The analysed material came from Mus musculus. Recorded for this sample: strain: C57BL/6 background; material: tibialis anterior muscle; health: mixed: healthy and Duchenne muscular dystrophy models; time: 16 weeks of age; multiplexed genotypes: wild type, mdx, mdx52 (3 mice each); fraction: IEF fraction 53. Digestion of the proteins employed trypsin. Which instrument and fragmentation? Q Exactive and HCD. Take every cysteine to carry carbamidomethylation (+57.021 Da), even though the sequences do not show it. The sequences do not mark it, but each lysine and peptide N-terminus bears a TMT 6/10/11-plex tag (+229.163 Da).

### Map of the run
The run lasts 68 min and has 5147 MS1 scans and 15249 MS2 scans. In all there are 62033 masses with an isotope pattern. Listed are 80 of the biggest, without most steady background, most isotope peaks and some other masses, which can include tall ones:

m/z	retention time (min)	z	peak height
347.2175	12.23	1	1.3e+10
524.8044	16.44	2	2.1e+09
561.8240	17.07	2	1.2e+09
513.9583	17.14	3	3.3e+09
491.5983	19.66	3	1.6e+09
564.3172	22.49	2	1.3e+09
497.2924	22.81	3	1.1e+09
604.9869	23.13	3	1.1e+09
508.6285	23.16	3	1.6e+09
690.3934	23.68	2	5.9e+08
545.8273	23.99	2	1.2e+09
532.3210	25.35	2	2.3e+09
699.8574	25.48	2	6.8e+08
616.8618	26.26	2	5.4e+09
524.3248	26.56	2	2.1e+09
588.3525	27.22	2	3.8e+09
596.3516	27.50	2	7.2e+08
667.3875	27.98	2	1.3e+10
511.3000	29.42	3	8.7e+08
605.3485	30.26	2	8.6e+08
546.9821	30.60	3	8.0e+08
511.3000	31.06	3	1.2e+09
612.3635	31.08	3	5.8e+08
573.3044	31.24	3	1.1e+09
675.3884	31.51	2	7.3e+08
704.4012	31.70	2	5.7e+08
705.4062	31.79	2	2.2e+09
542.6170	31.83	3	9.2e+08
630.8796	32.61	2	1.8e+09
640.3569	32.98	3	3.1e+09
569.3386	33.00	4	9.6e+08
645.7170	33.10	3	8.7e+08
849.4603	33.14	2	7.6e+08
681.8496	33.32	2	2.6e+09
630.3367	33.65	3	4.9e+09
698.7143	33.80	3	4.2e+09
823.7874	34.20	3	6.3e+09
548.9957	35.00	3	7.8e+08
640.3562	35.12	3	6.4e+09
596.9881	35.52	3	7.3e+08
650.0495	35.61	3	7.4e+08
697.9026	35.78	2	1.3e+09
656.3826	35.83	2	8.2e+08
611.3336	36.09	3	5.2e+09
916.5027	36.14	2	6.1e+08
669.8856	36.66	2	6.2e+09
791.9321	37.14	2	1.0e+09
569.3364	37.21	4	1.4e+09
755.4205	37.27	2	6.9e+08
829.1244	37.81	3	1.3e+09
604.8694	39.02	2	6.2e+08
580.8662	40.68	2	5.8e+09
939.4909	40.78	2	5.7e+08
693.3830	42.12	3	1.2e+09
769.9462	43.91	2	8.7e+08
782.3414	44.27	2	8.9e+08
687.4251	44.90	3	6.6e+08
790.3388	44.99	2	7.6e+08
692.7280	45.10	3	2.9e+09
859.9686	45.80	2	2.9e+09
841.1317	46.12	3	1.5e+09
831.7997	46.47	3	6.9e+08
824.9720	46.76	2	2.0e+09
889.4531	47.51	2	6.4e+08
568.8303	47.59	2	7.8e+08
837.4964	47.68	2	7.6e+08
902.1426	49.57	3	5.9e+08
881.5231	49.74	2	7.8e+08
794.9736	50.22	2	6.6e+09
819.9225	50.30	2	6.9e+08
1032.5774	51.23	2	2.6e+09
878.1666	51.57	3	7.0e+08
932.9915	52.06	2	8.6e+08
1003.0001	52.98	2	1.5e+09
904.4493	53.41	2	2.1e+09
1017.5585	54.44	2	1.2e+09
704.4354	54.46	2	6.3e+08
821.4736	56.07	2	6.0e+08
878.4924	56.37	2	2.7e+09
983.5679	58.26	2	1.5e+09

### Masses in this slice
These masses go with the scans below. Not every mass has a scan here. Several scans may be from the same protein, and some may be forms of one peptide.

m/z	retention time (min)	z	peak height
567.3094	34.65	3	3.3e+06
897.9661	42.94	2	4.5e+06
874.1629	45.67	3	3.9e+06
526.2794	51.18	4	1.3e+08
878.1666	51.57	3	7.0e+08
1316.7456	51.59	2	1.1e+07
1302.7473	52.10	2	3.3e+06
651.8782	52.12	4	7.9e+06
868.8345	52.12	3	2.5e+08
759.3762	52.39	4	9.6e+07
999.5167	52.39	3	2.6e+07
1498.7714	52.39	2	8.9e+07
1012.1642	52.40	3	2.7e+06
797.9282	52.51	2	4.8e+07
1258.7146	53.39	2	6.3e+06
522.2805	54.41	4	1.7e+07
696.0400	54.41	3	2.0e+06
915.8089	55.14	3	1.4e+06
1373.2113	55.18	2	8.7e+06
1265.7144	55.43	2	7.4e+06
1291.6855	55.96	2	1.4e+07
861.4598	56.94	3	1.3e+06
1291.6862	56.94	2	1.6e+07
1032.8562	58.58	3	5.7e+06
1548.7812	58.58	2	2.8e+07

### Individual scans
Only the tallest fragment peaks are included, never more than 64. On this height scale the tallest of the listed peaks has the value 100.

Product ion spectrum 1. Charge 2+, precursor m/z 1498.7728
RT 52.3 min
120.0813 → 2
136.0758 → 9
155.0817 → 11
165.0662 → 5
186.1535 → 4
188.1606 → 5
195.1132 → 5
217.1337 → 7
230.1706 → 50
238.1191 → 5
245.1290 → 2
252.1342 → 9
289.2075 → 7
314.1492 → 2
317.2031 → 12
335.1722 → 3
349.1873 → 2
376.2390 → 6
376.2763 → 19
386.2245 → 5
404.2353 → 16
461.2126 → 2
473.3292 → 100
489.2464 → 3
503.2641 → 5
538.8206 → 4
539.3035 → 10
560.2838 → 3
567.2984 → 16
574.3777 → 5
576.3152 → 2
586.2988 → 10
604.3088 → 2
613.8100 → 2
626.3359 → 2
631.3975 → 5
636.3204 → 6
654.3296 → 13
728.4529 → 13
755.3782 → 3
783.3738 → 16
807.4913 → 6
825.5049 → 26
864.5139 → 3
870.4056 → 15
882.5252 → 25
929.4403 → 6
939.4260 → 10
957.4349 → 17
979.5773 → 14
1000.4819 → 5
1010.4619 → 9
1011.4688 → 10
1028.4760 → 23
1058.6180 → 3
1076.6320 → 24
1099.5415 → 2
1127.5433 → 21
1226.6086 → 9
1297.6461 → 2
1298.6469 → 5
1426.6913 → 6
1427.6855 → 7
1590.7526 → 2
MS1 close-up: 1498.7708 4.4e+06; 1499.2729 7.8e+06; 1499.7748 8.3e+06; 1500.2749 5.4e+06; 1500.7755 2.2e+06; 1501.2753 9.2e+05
Fragment assignments: 120.0813 is immonium F, 136.0758 is immonium Y, 155.0817 is internal PG, 195.1132 is internal PP, 217.1337 is internal PF-28, 230.1706 is tag ion, 245.1290 is internal PF, 252.1342 is internal PPG, 289.2075 is a1, 317.2031 is b1, 349.1873 is internal PPGP, 376.2390 is a2, 376.2763 is y1, 386.2245 is b2-18, 404.2353 is b2, 473.3292 is y2, 503.2641 is internal PPGPPG, 539.3035 is a3, 567.2984 is b3, 574.3777 is y3, 626.3359 is a4, 631.3975 is y4, 636.3204 is b4-18, 654.3296 is b4, 728.4529 is y5, 755.3782 is a5, 783.3738 is b5, 807.4913 is y6-18, 825.5049 is y6, 864.5139 is y7-18, 870.4056 is b6, 882.5252 is y7, 929.4403 is a7, 939.4260 is b7-18, 957.4349 is b7, 979.5773 is y8, 1000.4819 is a8, 1010.4619 is b8-18, 1011.4688 is b8-18 M+1, 1028.4760 is b8, 1058.6180 is y9-18, 1076.6320 is y9, 1099.5415 is a9, 1127.5433 is b9, 1226.6086 is b10, 1297.6461 is b11, 1426.6913 is b12, 1427.6855 is b12 M+1
Proposed peptide: SSYSESSAVVAEYPFSPPGPPGTPK
Conf.: 99%

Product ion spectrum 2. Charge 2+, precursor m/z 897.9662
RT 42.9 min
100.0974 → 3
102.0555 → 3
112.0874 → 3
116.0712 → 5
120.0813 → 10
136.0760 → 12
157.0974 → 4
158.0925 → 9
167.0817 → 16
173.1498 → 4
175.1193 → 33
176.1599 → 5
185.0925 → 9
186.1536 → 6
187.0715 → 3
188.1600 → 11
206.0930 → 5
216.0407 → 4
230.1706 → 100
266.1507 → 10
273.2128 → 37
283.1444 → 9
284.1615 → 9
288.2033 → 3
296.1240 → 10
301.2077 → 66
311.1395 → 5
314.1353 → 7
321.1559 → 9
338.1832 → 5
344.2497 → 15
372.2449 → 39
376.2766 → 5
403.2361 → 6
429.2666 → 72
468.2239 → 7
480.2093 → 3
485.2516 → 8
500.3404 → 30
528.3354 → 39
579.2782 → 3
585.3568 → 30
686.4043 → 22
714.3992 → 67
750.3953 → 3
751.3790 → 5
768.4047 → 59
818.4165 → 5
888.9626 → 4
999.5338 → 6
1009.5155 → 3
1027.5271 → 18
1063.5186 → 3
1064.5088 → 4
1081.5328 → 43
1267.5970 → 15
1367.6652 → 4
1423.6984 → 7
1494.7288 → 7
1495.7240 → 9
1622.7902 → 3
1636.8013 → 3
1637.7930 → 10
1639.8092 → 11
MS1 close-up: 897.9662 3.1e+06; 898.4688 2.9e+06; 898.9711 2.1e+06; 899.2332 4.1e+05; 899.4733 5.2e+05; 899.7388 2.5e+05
Fragment assignments: 102.0555 is immonium E, 112.0874 is immonium R-17, 120.0813 is immonium F, 136.0760 is immonium Y, 157.0974 is internal GV, 158.0925 is y1-17, 167.0817 is internal PS-18, 175.1193 is y1, 185.0925 is internal PS, 187.0715 is internal GE, 230.1706 is tag ion, 266.1507 is internal PSV-18, 273.2128 is a1, 283.1444 is internal FY-28, 284.1615 is internal PSV, 296.1240 is internal EPS-18, 301.2077 is b1, 311.1395 is internal FY, 314.1353 is internal EPS, 321.1559 is y2-17, 338.1832 is y2, 344.2497 is a2, 372.2449 is b2, 429.2666 is b3, 468.2239 is y3-17, 485.2516 is y3, 500.3404 is a4, 528.3354 is b4, 585.3568 is b5, 686.4043 is a6, 714.3992 is b6, 750.3953 is y6-18, 751.3790 is y6-17, 768.4047 is y6, 888.9626 is parent-18(2+), 999.5338 is a9, 1009.5155 is b9-18, 1027.5271 is b9, 1063.5186 is y9-18, 1064.5088 is y9-17, 1081.5328 is y9, 1267.5970 is y11, 1423.6984 is y13, 1494.7288 is y14, 1495.7240 is y14 M+1
Proposed peptide: AAGVGEPSEPSVFYR
Conf.: 99%

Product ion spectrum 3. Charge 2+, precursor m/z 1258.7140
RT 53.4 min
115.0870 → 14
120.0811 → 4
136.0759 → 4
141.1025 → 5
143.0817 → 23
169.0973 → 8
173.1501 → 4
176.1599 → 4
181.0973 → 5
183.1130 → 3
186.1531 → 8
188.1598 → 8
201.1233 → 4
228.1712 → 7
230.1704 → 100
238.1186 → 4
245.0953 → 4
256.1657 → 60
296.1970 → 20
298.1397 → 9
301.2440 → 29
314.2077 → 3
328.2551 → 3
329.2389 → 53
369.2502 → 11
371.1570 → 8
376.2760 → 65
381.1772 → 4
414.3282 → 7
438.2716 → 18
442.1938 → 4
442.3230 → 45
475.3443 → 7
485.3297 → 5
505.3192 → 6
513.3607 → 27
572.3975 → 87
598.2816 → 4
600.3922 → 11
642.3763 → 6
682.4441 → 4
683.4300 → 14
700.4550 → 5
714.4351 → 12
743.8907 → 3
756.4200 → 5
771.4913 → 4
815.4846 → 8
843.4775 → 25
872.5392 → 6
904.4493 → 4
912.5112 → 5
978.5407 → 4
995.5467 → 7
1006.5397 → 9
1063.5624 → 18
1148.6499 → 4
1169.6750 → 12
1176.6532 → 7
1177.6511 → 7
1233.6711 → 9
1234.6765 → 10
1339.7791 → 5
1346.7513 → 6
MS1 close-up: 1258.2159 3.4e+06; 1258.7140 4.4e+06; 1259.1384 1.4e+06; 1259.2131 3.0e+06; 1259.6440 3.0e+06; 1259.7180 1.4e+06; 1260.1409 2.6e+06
Fragment assignments: 136.0759 is immonium Y, 141.1025 is internal PA-28, 169.0973 is internal PA, 230.1704 is tag ion, 298.1397 is internal PAE, 301.2440 is a1, 329.2389 is b1, 376.2760 is y1, 414.3282 is a2, 442.3230 is b2, 475.3443 is y2, 513.3607 is b3, 572.3975 is y3, 600.3922 is b4, 642.3763 is y10(2+), 683.4300 is y4-18, 714.4351 is b5, 815.4846 is a6, 843.4775 is b6, 978.5407 is a7, 1006.5397 is b7, 1063.5624 is b8, 1148.6499 is a9, 1176.6532 is b9, 1177.6511 is b9 M+1, 1233.6711 is b10, 1234.6765 is b10 M+1, 1346.7513 is b11
Proposed peptide: VLASNEYGIGLPAETAEPVK
Conf.: 90%

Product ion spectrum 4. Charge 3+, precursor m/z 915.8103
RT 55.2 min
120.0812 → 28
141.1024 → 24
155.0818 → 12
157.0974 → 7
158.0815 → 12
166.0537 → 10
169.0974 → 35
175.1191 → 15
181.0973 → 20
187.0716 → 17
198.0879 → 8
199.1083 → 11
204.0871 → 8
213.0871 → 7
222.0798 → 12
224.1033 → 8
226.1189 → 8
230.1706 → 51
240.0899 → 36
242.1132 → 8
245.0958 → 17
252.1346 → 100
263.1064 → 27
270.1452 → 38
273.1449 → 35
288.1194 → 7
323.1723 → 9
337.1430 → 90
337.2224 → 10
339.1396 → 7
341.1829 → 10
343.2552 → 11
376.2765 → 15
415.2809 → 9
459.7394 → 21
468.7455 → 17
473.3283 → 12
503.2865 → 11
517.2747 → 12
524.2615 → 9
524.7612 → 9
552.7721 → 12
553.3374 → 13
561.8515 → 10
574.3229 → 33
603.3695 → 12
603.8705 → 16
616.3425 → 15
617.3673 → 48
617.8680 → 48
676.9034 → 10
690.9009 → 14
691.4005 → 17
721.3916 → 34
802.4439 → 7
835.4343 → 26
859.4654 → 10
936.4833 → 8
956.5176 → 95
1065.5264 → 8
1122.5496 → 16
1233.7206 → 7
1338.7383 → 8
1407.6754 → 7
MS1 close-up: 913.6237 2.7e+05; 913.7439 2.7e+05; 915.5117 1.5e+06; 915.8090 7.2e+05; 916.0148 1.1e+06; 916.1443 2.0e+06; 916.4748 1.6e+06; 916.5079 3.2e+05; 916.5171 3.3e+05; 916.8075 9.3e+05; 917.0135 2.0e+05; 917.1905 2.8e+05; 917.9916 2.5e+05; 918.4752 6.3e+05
Fragment assignments: 120.0812 is immonium F, 175.1191 is y1, 224.1033 is internal PGS-18, 230.1706 is tag ion, 242.1132 is internal PGS, 252.1346 is internal PAT-18, 270.1452 is internal PAT, 288.1194 is internal TEG, 341.1829 is internal PGSV, 343.2552 is b1, 503.2865 is b2, 517.2747 is y4, 574.3229 is b3, 616.3425 is y5, 721.3916 is b4, 802.4439 is y7, 835.4343 is b5, 859.4654 is y8, 936.4833 is b6, 956.5176 is y9, 1065.5264 is b7, 1122.5496 is b8, 1338.7383 is y13, 1407.6754 is b11
Proposed peptide: ICAFNTEGVGEPATIPGSVVAQE[Methyl]R
Conf.: 85%

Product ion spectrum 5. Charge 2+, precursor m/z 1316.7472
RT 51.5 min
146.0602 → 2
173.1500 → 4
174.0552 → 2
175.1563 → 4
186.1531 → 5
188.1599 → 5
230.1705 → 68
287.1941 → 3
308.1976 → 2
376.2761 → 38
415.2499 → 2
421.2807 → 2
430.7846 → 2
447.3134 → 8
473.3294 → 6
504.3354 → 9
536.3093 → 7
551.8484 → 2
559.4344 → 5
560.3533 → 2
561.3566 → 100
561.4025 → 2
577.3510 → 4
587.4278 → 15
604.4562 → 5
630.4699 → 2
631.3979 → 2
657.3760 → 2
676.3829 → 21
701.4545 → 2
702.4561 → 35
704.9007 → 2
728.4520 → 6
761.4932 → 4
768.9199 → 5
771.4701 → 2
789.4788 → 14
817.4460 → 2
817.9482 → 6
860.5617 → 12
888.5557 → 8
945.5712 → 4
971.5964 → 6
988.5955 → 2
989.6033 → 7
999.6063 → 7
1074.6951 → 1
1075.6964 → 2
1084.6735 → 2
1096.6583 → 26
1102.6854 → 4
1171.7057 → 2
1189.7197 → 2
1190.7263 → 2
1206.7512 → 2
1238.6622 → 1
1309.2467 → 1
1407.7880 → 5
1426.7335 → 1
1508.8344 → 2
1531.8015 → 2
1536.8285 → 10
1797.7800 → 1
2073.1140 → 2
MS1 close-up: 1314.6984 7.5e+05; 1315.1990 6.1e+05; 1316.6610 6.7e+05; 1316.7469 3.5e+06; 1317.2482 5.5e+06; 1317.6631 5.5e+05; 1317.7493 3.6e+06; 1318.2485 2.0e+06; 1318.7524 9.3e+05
Fragment assignments: 230.1705 is tag ion, 308.1976 is internal PPL, 376.2761 is y1, 421.2807 is internal PPLI, 447.3134 is y2, 504.3354 is y3, 536.3093 is internal PPLID, 559.4344 is a1, 561.3566 is y4, 587.4278 is b1, 676.3829 is y5, 702.4561 is b2, 761.4932 is a3, 768.9199 is b9(2+), 771.4701 is b3-18, 817.4460 is b10(2+), 860.5617 is a4, 888.5557 is b4, 971.5964 is b5-18, 989.6033 is b5, 999.6063 is y8, 1074.6951 is a6, 1075.6964 is a6 M+1, 1084.6735 is b6-18, 1096.6583 is y9, 1102.6854 is b6, 1171.7057 is b7-18, 1189.7197 is b7, 1190.7263 is b7 M+1, 1407.7880 is b8, 1426.7335 is y11-17, 1508.8344 is a9, 1536.8285 is b9
Proposed peptide: KDSVTLSW[Dioxidation]EPPLIDGGAK
Conf.: 90%

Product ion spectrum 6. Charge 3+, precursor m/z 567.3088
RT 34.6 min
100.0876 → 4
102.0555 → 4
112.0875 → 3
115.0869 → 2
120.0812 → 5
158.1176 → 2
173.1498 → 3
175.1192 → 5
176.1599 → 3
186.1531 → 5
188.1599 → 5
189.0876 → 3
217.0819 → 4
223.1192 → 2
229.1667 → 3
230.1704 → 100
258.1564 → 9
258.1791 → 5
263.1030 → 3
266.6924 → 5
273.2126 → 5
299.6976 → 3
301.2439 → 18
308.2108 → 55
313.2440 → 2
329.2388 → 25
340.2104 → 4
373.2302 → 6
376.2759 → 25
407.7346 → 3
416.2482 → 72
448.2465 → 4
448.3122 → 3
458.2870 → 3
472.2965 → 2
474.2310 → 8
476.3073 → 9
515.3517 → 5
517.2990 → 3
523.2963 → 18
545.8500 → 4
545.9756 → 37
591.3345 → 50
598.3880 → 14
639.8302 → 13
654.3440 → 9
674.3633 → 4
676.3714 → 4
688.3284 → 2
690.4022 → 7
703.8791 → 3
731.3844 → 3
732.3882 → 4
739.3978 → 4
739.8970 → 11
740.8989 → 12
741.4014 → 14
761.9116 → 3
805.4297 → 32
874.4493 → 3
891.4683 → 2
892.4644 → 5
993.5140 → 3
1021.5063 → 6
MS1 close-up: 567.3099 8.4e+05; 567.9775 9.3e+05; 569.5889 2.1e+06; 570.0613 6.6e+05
Fragment assignments: 102.0555 is immonium E, 112.0875 is immonium R-17, 120.0812 is immonium F, 230.1704 is tag ion, 258.1791 is y2-17(2+), 266.6924 is y2(2+), 301.2439 is a1, 308.2108 is y3-64(2+), 329.2388 is b1, 340.2104 is y3(2+), 376.2759 is y1, 416.2482 is y5-64(2+), 448.2465 is y5(2+), 448.3122 is a2, 476.3073 is b2, 515.3517 is y2-17, 545.9756 is parent-64(3+), 591.3345 is b3, 690.4022 is b4, 805.4297 is b5, 874.4493 is b6-18, 892.4644 is b6, 993.5140 is a7, 1021.5063 is b7
Proposed peptide: VFDVDSEM[Oxidation]RK
Conf.: 99%

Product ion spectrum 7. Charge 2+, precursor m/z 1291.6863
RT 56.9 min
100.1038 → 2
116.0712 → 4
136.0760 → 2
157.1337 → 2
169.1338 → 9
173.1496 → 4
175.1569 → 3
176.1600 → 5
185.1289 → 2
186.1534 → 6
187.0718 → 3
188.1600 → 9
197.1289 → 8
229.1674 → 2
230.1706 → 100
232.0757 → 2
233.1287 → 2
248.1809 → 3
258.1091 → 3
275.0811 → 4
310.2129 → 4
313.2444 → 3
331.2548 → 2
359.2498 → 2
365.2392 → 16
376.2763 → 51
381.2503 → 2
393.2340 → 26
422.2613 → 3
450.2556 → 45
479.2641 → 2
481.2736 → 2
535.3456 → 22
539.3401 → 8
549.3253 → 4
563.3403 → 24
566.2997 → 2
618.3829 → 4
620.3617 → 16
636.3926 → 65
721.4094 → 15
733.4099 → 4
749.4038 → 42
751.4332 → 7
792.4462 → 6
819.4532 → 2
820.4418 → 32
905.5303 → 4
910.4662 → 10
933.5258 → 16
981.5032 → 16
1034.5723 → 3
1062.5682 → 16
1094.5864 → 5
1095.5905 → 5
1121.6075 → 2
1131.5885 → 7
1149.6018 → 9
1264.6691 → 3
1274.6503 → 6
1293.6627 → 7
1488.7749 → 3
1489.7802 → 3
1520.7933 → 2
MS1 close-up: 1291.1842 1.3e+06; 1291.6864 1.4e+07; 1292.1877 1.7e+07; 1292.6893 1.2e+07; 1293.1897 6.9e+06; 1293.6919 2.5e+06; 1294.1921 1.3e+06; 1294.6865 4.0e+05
Fragment assignments: 136.0760 is immonium Y, 157.1337 is internal AL-28, 169.1338 is internal PV-28, 185.1289 is internal AL, 187.0718 is internal GE, 197.1289 is internal PV, 230.1706 is tag ion, 232.0757 is internal AC, 258.1091 is internal GEA, 275.0811 is internal CN, 310.2129 is internal PVI, 359.2498 is y1-17, 365.2392 is a1, 376.2763 is y1, 381.2503 is internal PVIA, 393.2340 is b1, 422.2613 is a2, 450.2556 is b2, 535.3456 is a3, 539.3401 is y2, 563.3403 is b3, 618.3829 is y3-18, 620.3617 is b4, 636.3926 is y3, 721.4094 is a5, 733.4099 is y4-17, 749.4038 is b5, 792.4462 is a6, 820.4418 is b6, 905.5303 is a7, 910.4662 is y5, 933.5258 is b7, 981.5032 is y6, 1034.5723 is a8, 1062.5682 is b8, 1094.5864 is y7, 1095.5905 is y7 M+1, 1121.6075 is a9, 1131.5885 is b9-18, 1149.6018 is b9, 1274.6503 is b10-18, 1488.7749 is b12, 1489.7802 is b12 M+1, 1520.7933 is y11
Proposed peptide: YGIGEALESE[Methyl]PVIACNPYK
Conf.: 90%

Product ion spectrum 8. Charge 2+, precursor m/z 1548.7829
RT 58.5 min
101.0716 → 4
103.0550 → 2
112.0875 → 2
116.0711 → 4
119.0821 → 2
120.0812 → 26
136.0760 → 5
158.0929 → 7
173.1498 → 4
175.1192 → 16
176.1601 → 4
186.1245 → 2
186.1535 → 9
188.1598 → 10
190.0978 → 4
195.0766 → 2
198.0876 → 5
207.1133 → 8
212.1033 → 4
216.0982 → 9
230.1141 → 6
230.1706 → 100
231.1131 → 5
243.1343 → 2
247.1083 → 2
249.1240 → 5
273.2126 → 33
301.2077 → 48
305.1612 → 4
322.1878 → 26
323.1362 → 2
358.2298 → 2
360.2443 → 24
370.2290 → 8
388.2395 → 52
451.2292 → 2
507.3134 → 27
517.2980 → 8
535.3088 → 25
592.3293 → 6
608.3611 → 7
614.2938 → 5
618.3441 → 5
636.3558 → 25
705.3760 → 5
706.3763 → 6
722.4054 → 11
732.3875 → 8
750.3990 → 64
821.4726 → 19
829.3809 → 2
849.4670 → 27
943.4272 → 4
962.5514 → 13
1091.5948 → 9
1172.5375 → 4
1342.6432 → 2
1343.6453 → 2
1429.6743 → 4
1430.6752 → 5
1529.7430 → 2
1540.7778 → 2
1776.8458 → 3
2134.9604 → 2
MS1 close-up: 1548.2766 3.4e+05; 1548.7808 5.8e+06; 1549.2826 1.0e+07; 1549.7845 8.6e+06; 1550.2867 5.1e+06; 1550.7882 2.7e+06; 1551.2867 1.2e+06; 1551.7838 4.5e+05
Fragment assignments: 101.0716 is immonium Q, 112.0875 is immonium R-17, 120.0812 is immonium F, 136.0760 is immonium Y, 158.0929 is y1-17, 175.1192 is y1, 198.0876 is internal TN-18, 212.1033 is internal TQ-18, 216.0982 is internal TN, 230.1141 is internal TQ, 230.1706 is tag ion, 231.1131 is internal FT-18, 243.1343 is internal IE, 249.1240 is internal FT, 273.2126 is a1, 301.2077 is b1, 305.1612 is y2-17, 322.1878 is y2, 360.2443 is a2, 370.2290 is b2-18, 388.2395 is b2, 451.2292 is y3, 507.3134 is a3, 517.2980 is b3-18, 535.3088 is b3, 608.3611 is a4, 614.2938 is y4, 618.3441 is b4-18, 636.3558 is b4, 722.4054 is a5, 732.3875 is b5-18, 750.3990 is b5, 821.4726 is a6, 829.3809 is y6, 849.4670 is b6, 943.4272 is y7, 962.5514 is b7, 1091.5948 is b8, 1172.5375 is y9, 1342.6432 is y11, 1343.6453 is y11 M+1, 1429.6743 is y12, 1430.6752 is y12 M+1, 1776.8458 is y15
Proposed peptide: ASFTNVIETQFTVSGLTQNSQYEFR
Conf.: 99%

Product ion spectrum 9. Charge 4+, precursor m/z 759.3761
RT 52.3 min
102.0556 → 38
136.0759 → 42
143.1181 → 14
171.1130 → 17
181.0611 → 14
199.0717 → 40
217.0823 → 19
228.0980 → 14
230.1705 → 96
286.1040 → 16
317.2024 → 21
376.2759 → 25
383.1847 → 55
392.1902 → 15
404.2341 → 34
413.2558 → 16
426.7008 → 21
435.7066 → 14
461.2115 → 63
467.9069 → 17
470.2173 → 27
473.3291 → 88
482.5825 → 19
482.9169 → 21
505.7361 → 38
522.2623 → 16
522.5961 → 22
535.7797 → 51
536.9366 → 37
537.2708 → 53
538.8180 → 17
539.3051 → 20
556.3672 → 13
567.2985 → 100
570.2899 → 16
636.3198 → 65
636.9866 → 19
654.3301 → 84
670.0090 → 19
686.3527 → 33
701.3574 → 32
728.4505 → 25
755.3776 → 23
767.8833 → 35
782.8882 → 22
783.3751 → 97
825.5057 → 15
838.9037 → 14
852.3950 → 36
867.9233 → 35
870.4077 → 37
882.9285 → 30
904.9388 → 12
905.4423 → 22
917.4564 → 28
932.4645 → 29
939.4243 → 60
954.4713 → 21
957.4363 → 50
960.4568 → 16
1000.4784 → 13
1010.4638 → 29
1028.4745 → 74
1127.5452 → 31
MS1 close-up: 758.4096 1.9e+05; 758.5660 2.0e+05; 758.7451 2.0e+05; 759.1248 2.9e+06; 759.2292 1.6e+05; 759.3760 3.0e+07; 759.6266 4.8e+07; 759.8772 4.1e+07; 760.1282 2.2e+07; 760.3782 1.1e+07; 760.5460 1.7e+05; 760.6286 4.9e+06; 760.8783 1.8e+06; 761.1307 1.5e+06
Compared with scan 1, this peptide measures about 37.94 Da heavier. Recurring here: scan 1's b6, b7, b8, b9, y1, y2, y5 and y6.
Fragment assignments: 102.0556 is immonium E, 136.0759 is immonium Y, 143.1181 is internal AV-28, 171.1130 is internal AV, 199.0717 is internal SE-18, 217.0823 is internal SE, 230.1705 is tag ion, 317.2024 is b1, 376.2759 is y1, 404.2341 is b2, 413.2558 is y6(2+), 473.3291 is y2, 538.8180 is y9(2+), 539.3051 is a3, 556.3672 is y3-18, 567.2985 is b3, 636.3198 is b4-18, 654.3301 is b4, 728.4505 is y5, 755.3776 is a5, 783.3751 is b5, 825.5057 is y6, 852.3950 is b6-18, 870.4077 is b6, 904.9388 is y15(2+), 905.4423 is y15(2+) M+1, 939.4243 is b7-18, 954.4713 is y16(2+), 957.4363 is b7, 1000.4784 is a8, 1010.4638 is b8-18, 1028.4745 is b8, 1127.5452 is b9
Proposed peptide: SSYSESSAVVAEYPFSPPGPPGTPK with a calcium ion in place of two protons (+37.947 Da) (unlocalised)
Conf.: 90%

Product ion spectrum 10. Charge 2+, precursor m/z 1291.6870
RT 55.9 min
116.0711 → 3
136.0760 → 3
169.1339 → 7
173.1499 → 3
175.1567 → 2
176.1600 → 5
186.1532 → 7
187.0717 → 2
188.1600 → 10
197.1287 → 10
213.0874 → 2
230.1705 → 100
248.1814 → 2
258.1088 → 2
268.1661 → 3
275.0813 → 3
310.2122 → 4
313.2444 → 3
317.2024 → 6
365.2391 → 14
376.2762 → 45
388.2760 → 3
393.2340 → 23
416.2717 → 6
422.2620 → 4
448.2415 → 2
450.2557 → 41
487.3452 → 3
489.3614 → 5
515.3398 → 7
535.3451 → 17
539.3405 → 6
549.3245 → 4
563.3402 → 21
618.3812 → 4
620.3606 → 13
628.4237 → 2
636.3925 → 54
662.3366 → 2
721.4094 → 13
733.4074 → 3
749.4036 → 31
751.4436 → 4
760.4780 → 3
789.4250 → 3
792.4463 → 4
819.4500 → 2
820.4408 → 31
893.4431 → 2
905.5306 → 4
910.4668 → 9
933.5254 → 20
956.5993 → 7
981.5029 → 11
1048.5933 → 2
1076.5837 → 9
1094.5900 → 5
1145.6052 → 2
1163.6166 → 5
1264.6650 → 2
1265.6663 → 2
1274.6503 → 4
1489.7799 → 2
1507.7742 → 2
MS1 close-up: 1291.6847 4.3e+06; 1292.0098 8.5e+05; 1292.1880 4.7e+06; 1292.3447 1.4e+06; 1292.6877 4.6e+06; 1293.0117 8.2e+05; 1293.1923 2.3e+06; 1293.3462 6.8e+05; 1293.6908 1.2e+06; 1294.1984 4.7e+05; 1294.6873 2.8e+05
The same precursor as scan 7. A modification may sit on another residue here, which would move the fragments between the two sites. Recurring here: scan 7's b6, b7, y1, y2, y3, y5, y6 and y7.
Fragment assignments: 136.0760 is immonium Y, 169.1339 is internal PV-28, 187.0717 is internal GE, 197.1287 is internal PV, 230.1705 is tag ion, 258.1088 is internal GEA, 275.0813 is internal CN, 310.2122 is internal PVI, 365.2391 is a1, 376.2762 is y1, 393.2340 is b1, 422.2620 is a2, 450.2557 is b2, 535.3451 is a3, 539.3405 is y2, 563.3402 is b3, 618.3812 is y3-18, 620.3606 is b4, 636.3925 is y3, 721.4094 is a5, 733.4074 is y4-17, 749.4036 is b5, 792.4463 is a6, 820.4408 is b6, 893.4431 is y5-17, 905.5306 is a7, 910.4668 is y5, 933.5254 is b7, 981.5029 is y6, 1048.5933 is a8, 1076.5837 is b8, 1094.5900 is y7, 1145.6052 is b9-18, 1163.6166 is b9, 1274.6503 is b10-18
Proposed peptide: YGIGEALE[Methyl]SEPVIACNPYK
Conf.: 90%

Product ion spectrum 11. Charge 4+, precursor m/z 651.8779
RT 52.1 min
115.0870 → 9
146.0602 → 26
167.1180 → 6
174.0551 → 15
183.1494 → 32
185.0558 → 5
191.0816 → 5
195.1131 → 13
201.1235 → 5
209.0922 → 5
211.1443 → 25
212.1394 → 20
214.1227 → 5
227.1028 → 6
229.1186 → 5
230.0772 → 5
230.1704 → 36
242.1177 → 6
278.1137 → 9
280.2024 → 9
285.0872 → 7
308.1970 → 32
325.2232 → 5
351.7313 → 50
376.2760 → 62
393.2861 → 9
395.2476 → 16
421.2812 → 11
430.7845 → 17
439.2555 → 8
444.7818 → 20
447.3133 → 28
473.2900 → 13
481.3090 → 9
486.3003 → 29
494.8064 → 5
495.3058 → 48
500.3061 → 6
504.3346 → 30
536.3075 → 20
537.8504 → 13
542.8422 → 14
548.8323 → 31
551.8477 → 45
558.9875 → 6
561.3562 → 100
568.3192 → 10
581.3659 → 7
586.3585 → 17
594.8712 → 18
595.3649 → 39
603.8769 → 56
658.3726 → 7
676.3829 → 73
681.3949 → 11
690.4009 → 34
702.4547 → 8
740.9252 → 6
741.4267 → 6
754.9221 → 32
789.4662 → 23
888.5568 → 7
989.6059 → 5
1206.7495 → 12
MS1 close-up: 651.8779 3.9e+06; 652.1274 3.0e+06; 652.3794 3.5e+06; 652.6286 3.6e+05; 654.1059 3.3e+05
Relative to scan 5, the neutral mass is about 28.00 Da lighter. Recurring here: scan 5's b2, b4, b5, y1, y2, y3, y4 and y5. Moved by the same mass, divided by the ion's charge: that scan's b9(2+) to 754.9221.
Fragment assignments: 167.1180 is internal PP-28, 183.1494 is internal PL-28, 195.1131 is internal PP, 201.1235 is internal VT, 209.0922 is internal EP-18, 211.1443 is internal PL, 227.1028 is internal EP, 229.1186 is internal ID, 230.0772 is internal DGG, 230.1704 is tag ion, 278.1137 is internal SW[Trp->Kynurenin], 308.1970 is internal PPL, 351.7313 is b2(2+), 376.2760 is y1, 395.2476 is b3(2+), 421.2812 is internal PPLI, 439.2555 is internal PLID, 444.7818 is b4(2+), 447.3133 is y2, 486.3003 is b5-18(2+), 495.3058 is b5(2+), 500.3061 is y8(2+), 504.3346 is y3, 536.3075 is internal PPLID, 542.8422 is b6-18(2+), 548.8323 is y9(2+), 551.8477 is b6(2+), 561.3562 is y4, 586.3585 is b7-18(2+), 595.3649 is b7(2+), 658.3726 is y5-18, 676.3829 is y5, 681.3949 is b8-18(2+), 690.4009 is b8(2+), 702.4547 is b2, 754.9221 is b9(2+), 789.4662 is y6, 888.5568 is b4, 989.6059 is b5
Proposed peptide: KDSVTLSW[Trp->Kynurenin]EPPLIDGGAK
Conf.: 90%

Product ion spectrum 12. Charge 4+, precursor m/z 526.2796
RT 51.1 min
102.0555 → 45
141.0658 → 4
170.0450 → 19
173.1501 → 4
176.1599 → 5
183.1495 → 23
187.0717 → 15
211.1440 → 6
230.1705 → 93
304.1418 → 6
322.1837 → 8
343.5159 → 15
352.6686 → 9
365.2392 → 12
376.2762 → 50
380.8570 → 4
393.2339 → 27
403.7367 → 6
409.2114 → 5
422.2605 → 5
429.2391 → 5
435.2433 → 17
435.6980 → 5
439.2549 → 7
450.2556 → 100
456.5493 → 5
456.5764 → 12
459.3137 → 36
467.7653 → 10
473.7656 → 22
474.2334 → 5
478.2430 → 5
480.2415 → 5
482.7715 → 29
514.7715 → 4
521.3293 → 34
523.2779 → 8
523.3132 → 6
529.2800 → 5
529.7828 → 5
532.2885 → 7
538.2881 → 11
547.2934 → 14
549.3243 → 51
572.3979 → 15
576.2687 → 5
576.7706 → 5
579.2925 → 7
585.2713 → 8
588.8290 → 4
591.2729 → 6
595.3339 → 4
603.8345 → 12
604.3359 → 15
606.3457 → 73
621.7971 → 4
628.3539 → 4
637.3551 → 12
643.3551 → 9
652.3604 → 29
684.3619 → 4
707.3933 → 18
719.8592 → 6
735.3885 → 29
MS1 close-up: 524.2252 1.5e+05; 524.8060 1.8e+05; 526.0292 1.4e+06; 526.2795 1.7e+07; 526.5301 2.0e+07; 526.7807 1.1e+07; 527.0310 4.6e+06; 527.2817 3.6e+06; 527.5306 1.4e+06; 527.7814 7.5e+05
Fragment assignments: 102.0555 is immonium E, 230.1705 is tag ion, 365.2392 is a1, 376.2762 is y1, 393.2339 is b1, 422.2605 is a2, 450.2556 is b2, 459.3137 is y2-64, 521.3293 is a3, 523.3132 is y2, 547.2934 is y8-64(2+), 549.3243 is b3, 572.3979 is y3-64, 579.2925 is y8(2+), 606.3457 is b4, 652.3604 is y10-64(2+), 684.3619 is y10(2+), 707.3933 is a5, 735.3885 is b5
Proposed peptide: YGVGEPLESAPVLM[Oxidation]K + a calcium ion in place of two protons (+37.947 Da) (site open)
Conf.: 90%

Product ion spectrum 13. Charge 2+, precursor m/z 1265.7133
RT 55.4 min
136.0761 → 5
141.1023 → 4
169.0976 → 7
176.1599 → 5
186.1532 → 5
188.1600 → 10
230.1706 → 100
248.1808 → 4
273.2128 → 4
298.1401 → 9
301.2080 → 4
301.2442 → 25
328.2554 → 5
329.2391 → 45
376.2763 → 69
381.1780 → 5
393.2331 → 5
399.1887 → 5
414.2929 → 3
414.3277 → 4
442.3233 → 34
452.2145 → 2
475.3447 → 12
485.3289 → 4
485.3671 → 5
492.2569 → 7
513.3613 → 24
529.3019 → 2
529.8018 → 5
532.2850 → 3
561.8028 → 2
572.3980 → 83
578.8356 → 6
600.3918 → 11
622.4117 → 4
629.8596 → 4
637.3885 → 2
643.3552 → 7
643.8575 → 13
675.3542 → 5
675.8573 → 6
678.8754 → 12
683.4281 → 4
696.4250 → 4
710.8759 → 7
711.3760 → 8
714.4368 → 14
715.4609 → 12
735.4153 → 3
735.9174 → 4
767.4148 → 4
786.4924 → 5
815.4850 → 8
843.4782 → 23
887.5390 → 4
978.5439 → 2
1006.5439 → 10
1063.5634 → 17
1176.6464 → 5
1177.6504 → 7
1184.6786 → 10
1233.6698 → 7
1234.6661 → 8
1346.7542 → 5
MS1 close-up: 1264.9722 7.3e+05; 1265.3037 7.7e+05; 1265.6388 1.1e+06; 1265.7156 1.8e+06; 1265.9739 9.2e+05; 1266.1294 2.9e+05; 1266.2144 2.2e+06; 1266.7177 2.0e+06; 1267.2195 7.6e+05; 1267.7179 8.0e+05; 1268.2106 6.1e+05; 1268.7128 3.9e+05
Relative to scan 3, this peptide measures about 14.00 Da heavier. Recurring here: scan 3's b7, b8, b9, b10, b11, y1, y2 and y3.
Fragment assignments: 136.0761 is immonium Y, 141.1023 is internal PA-28, 169.0976 is internal PA, 230.1706 is tag ion, 298.1401 is internal PAE, 301.2442 is a1, 329.2391 is b1, 376.2763 is y1, 399.1887 is internal PAET, 414.3277 is a2, 442.3233 is b2, 475.3447 is y2, 485.3671 is a3, 513.3613 is b3, 572.3980 is y3, 600.3918 is b4, 696.4250 is b5-18, 714.4368 is b5, 715.4609 is y4, 786.4924 is y5, 815.4850 is a6, 843.4782 is b6, 887.5390 is y6, 978.5439 is a7, 1006.5439 is b7, 1063.5634 is b8, 1176.6464 is b9, 1177.6504 is b9 M+1, 1184.6786 is y9, 1233.6698 is b10, 1234.6661 is b10 M+1, 1346.7542 is b11
Proposed peptide: VLASNEYGIGLPAETAE[Methyl]PVK
Conf.: 90%

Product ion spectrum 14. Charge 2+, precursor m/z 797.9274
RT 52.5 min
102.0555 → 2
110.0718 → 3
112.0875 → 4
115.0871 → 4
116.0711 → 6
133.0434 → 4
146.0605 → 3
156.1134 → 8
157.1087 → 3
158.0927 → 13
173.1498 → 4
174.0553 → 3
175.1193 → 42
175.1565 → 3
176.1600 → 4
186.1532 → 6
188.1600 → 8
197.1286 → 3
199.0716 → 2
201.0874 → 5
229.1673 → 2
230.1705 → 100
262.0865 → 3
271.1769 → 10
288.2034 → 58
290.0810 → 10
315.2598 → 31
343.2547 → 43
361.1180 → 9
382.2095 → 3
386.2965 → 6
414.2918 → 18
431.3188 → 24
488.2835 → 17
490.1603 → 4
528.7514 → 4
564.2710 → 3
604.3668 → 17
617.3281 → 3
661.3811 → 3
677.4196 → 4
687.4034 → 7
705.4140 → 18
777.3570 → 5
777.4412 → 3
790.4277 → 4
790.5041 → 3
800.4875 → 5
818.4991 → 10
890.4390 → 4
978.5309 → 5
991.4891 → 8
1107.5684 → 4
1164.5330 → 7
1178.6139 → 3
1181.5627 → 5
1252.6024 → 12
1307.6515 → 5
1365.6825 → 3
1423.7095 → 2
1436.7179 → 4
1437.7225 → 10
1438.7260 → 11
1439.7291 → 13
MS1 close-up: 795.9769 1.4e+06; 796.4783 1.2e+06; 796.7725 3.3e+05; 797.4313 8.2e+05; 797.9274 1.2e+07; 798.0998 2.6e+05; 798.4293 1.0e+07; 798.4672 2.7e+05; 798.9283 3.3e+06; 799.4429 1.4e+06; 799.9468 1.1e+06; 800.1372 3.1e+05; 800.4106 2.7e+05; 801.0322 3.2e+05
Fragment assignments: 102.0555 is immonium E, 112.0875 is immonium R-17, 133.0434 is immonium C(cam), 157.1087 is y1-18, 158.0927 is y1-17, 175.1193 is y1, 201.0874 is internal EA, 230.1705 is tag ion, 262.0865 is internal CE-28, 271.1769 is y2-17, 288.2034 is y2, 290.0810 is internal CE, 315.2598 is a1, 343.2547 is b1, 361.1180 is internal CEA, 386.2965 is a2, 414.2918 is b2, 488.2835 is y4, 490.1603 is internal CEAE, 604.3668 is b3, 617.3281 is y5, 677.4196 is a4, 687.4034 is b4-18, 705.4140 is b4, 777.3570 is y6, 790.5041 is a5, 800.4875 is b5-18, 818.4991 is b5, 890.4390 is y7, 978.5309 is b6, 991.4891 is y8, 1107.5684 is b7, 1164.5330 is y9-17, 1178.6139 is b8, 1181.5627 is y9, 1252.6024 is y10, 1307.6515 is b9
Proposed peptide: LAW[Trp->Kynurenin]TICEAELR
Conf.: 90%

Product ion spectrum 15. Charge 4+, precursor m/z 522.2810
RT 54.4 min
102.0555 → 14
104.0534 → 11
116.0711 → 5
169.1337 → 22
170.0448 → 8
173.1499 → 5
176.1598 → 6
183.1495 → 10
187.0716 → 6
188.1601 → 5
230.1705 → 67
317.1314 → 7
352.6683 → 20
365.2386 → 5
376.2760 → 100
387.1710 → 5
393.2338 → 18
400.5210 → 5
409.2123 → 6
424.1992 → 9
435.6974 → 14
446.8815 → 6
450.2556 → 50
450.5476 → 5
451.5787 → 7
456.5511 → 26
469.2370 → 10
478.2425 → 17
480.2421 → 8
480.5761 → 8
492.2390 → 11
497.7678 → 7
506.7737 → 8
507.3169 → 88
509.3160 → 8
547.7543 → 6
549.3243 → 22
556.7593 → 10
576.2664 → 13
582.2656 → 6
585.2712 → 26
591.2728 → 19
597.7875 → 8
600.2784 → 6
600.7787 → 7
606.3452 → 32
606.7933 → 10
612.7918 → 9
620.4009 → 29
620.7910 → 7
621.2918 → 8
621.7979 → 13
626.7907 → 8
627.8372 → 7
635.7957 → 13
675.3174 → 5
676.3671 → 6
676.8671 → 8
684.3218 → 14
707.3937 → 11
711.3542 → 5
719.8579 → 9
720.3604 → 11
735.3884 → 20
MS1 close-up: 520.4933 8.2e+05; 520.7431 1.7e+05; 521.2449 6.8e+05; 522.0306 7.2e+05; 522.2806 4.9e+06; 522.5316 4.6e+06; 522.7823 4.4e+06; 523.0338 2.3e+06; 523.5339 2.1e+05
Against scan 12, the neutral mass is about 15.99 Da lighter. The peaks in common include that scan's b1, b2, b3, b4, b5 and y1. Shifted by that mass, divided by the ion's charge: that scan's y2 to 507.3169, y10(2+) to 676.3671.
Fragment assignments: 102.0555 is immonium E, 104.0534 is immonium M, 187.0716 is internal GE, 230.1705 is tag ion, 365.2386 is a1, 376.2760 is y1, 393.2338 is b1, 450.2556 is b2, 507.3169 is y2, 549.3243 is b3, 606.3452 is b4, 620.4009 is y3, 627.8372 is y9(2+), 676.3671 is y10(2+), 676.8671 is y10(2+) M+1, 707.3937 is a5, 735.3884 is b5
Proposed peptide: YGVGEPLESAPVLMK plus a calcium ion in place of two protons (+37.947 Da), site not determined
Conf.: 90%

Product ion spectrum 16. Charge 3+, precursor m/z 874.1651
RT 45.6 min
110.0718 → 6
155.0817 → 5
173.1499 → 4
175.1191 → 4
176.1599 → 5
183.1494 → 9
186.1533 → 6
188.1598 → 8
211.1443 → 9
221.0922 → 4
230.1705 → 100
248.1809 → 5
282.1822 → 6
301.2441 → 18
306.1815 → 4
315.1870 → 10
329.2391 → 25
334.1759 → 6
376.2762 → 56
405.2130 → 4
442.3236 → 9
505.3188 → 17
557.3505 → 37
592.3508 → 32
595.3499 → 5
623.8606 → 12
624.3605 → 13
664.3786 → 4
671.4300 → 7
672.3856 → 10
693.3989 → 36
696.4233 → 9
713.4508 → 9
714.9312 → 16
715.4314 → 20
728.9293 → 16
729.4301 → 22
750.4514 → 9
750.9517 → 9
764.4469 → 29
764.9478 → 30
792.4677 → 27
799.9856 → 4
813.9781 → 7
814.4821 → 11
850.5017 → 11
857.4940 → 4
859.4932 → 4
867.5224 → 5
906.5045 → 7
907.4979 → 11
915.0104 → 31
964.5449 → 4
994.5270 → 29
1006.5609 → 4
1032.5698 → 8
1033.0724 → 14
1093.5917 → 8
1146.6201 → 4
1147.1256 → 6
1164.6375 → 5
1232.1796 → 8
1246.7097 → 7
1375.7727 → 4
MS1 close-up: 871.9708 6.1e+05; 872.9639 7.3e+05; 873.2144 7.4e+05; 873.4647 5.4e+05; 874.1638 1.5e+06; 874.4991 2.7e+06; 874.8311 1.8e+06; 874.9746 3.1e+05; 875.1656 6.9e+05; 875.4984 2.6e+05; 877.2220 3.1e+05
Fragment assignments: none made
Proposed peptide: unassigned

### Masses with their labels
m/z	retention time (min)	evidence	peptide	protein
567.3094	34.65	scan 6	VFDVDSEM[Oxidation]RK	Ttn
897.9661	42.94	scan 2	AAGVGEPSEPSVFYR	Ttn
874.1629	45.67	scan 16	not assigned	-
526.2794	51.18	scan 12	YGVGEPLESAPVLM[Oxidation]K and a calcium ion in place of two protons (+37.947 Da), position not fixed by the fragments	Ttn
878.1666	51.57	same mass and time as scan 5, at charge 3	KDSVTLSW[Dioxidation]EPPLIDGGAK	Ttn
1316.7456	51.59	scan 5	KDSVTLSW[Dioxidation]EPPLIDGGAK	Ttn
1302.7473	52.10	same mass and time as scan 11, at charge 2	KDSVTLSW[Trp->Kynurenin]EPPLIDGGAK	Ttn
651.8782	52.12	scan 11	KDSVTLSW[Trp->Kynurenin]EPPLIDGGAK	Ttn
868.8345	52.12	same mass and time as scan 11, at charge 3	KDSVTLSW[Trp->Kynurenin]EPPLIDGGAK	Ttn
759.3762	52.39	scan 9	SSYSESSAVVAEYPFSPPGPPGTPK, carrying a calcium ion in place of two protons (+37.947 Da) at an undetermined site	Ttn
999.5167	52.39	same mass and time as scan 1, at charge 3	SSYSESSAVVAEYPFSPPGPPGTPK	Ttn
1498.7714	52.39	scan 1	SSYSESSAVVAEYPFSPPGPPGTPK	Ttn
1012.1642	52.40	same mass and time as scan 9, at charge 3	SSYSESSAVVAEYPFSPPGPPGTPK and a calcium ion in place of two protons (+37.947 Da), position not fixed by the fragments	Ttn
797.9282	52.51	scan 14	LAW[Trp->Kynurenin]TICEAELR	Ttn
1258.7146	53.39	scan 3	VLASNEYGIGLPAETAEPVK	Ttn
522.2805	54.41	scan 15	YGVGEPLESAPVLMK with a calcium ion in place of two protons (+37.947 Da); the site is not settled	Ttn
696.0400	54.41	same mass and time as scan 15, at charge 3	YGVGEPLESAPVLMK with a calcium ion in place of two protons (+37.947 Da) (unlocalised)	Ttn
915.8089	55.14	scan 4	ICAFNTEGVGEPATIPGSVVAQE[Methyl]R	Ttn
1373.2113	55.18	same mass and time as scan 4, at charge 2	ICAFNTEGVGEPATIPGSVVAQE[Methyl]R	Ttn
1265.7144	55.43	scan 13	VLASNEYGIGLPAETAE[Methyl]PVK	Ttn
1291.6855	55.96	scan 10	YGIGEALE[Methyl]SEPVIACNPYK	Ttn
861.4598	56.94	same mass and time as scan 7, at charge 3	YGIGEALESE[Methyl]PVIACNPYK	Ttn
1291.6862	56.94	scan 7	YGIGEALESE[Methyl]PVIACNPYK	Ttn
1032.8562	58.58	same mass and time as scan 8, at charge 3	ASFTNVIETQFTVSGLTQNSQYEFR	Ttn
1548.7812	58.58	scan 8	ASFTNVIETQFTVSGLTQNSQYEFR	Ttn

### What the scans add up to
- Scans 1, 2, 3, 4, 5, 6, 7, 8, 9, 10, 11, 12, 13, 14 and 15: 10 peptides of Titin (Ttn, A2ASS6). These scans cover residues 25588-25602, 26671-26689, 26770-26784, 26867-26890, 27001-27018, 27061-27080, 27359-27383, 27717-27727, 27974-27983 and 28606-28630 of its 35213 residues.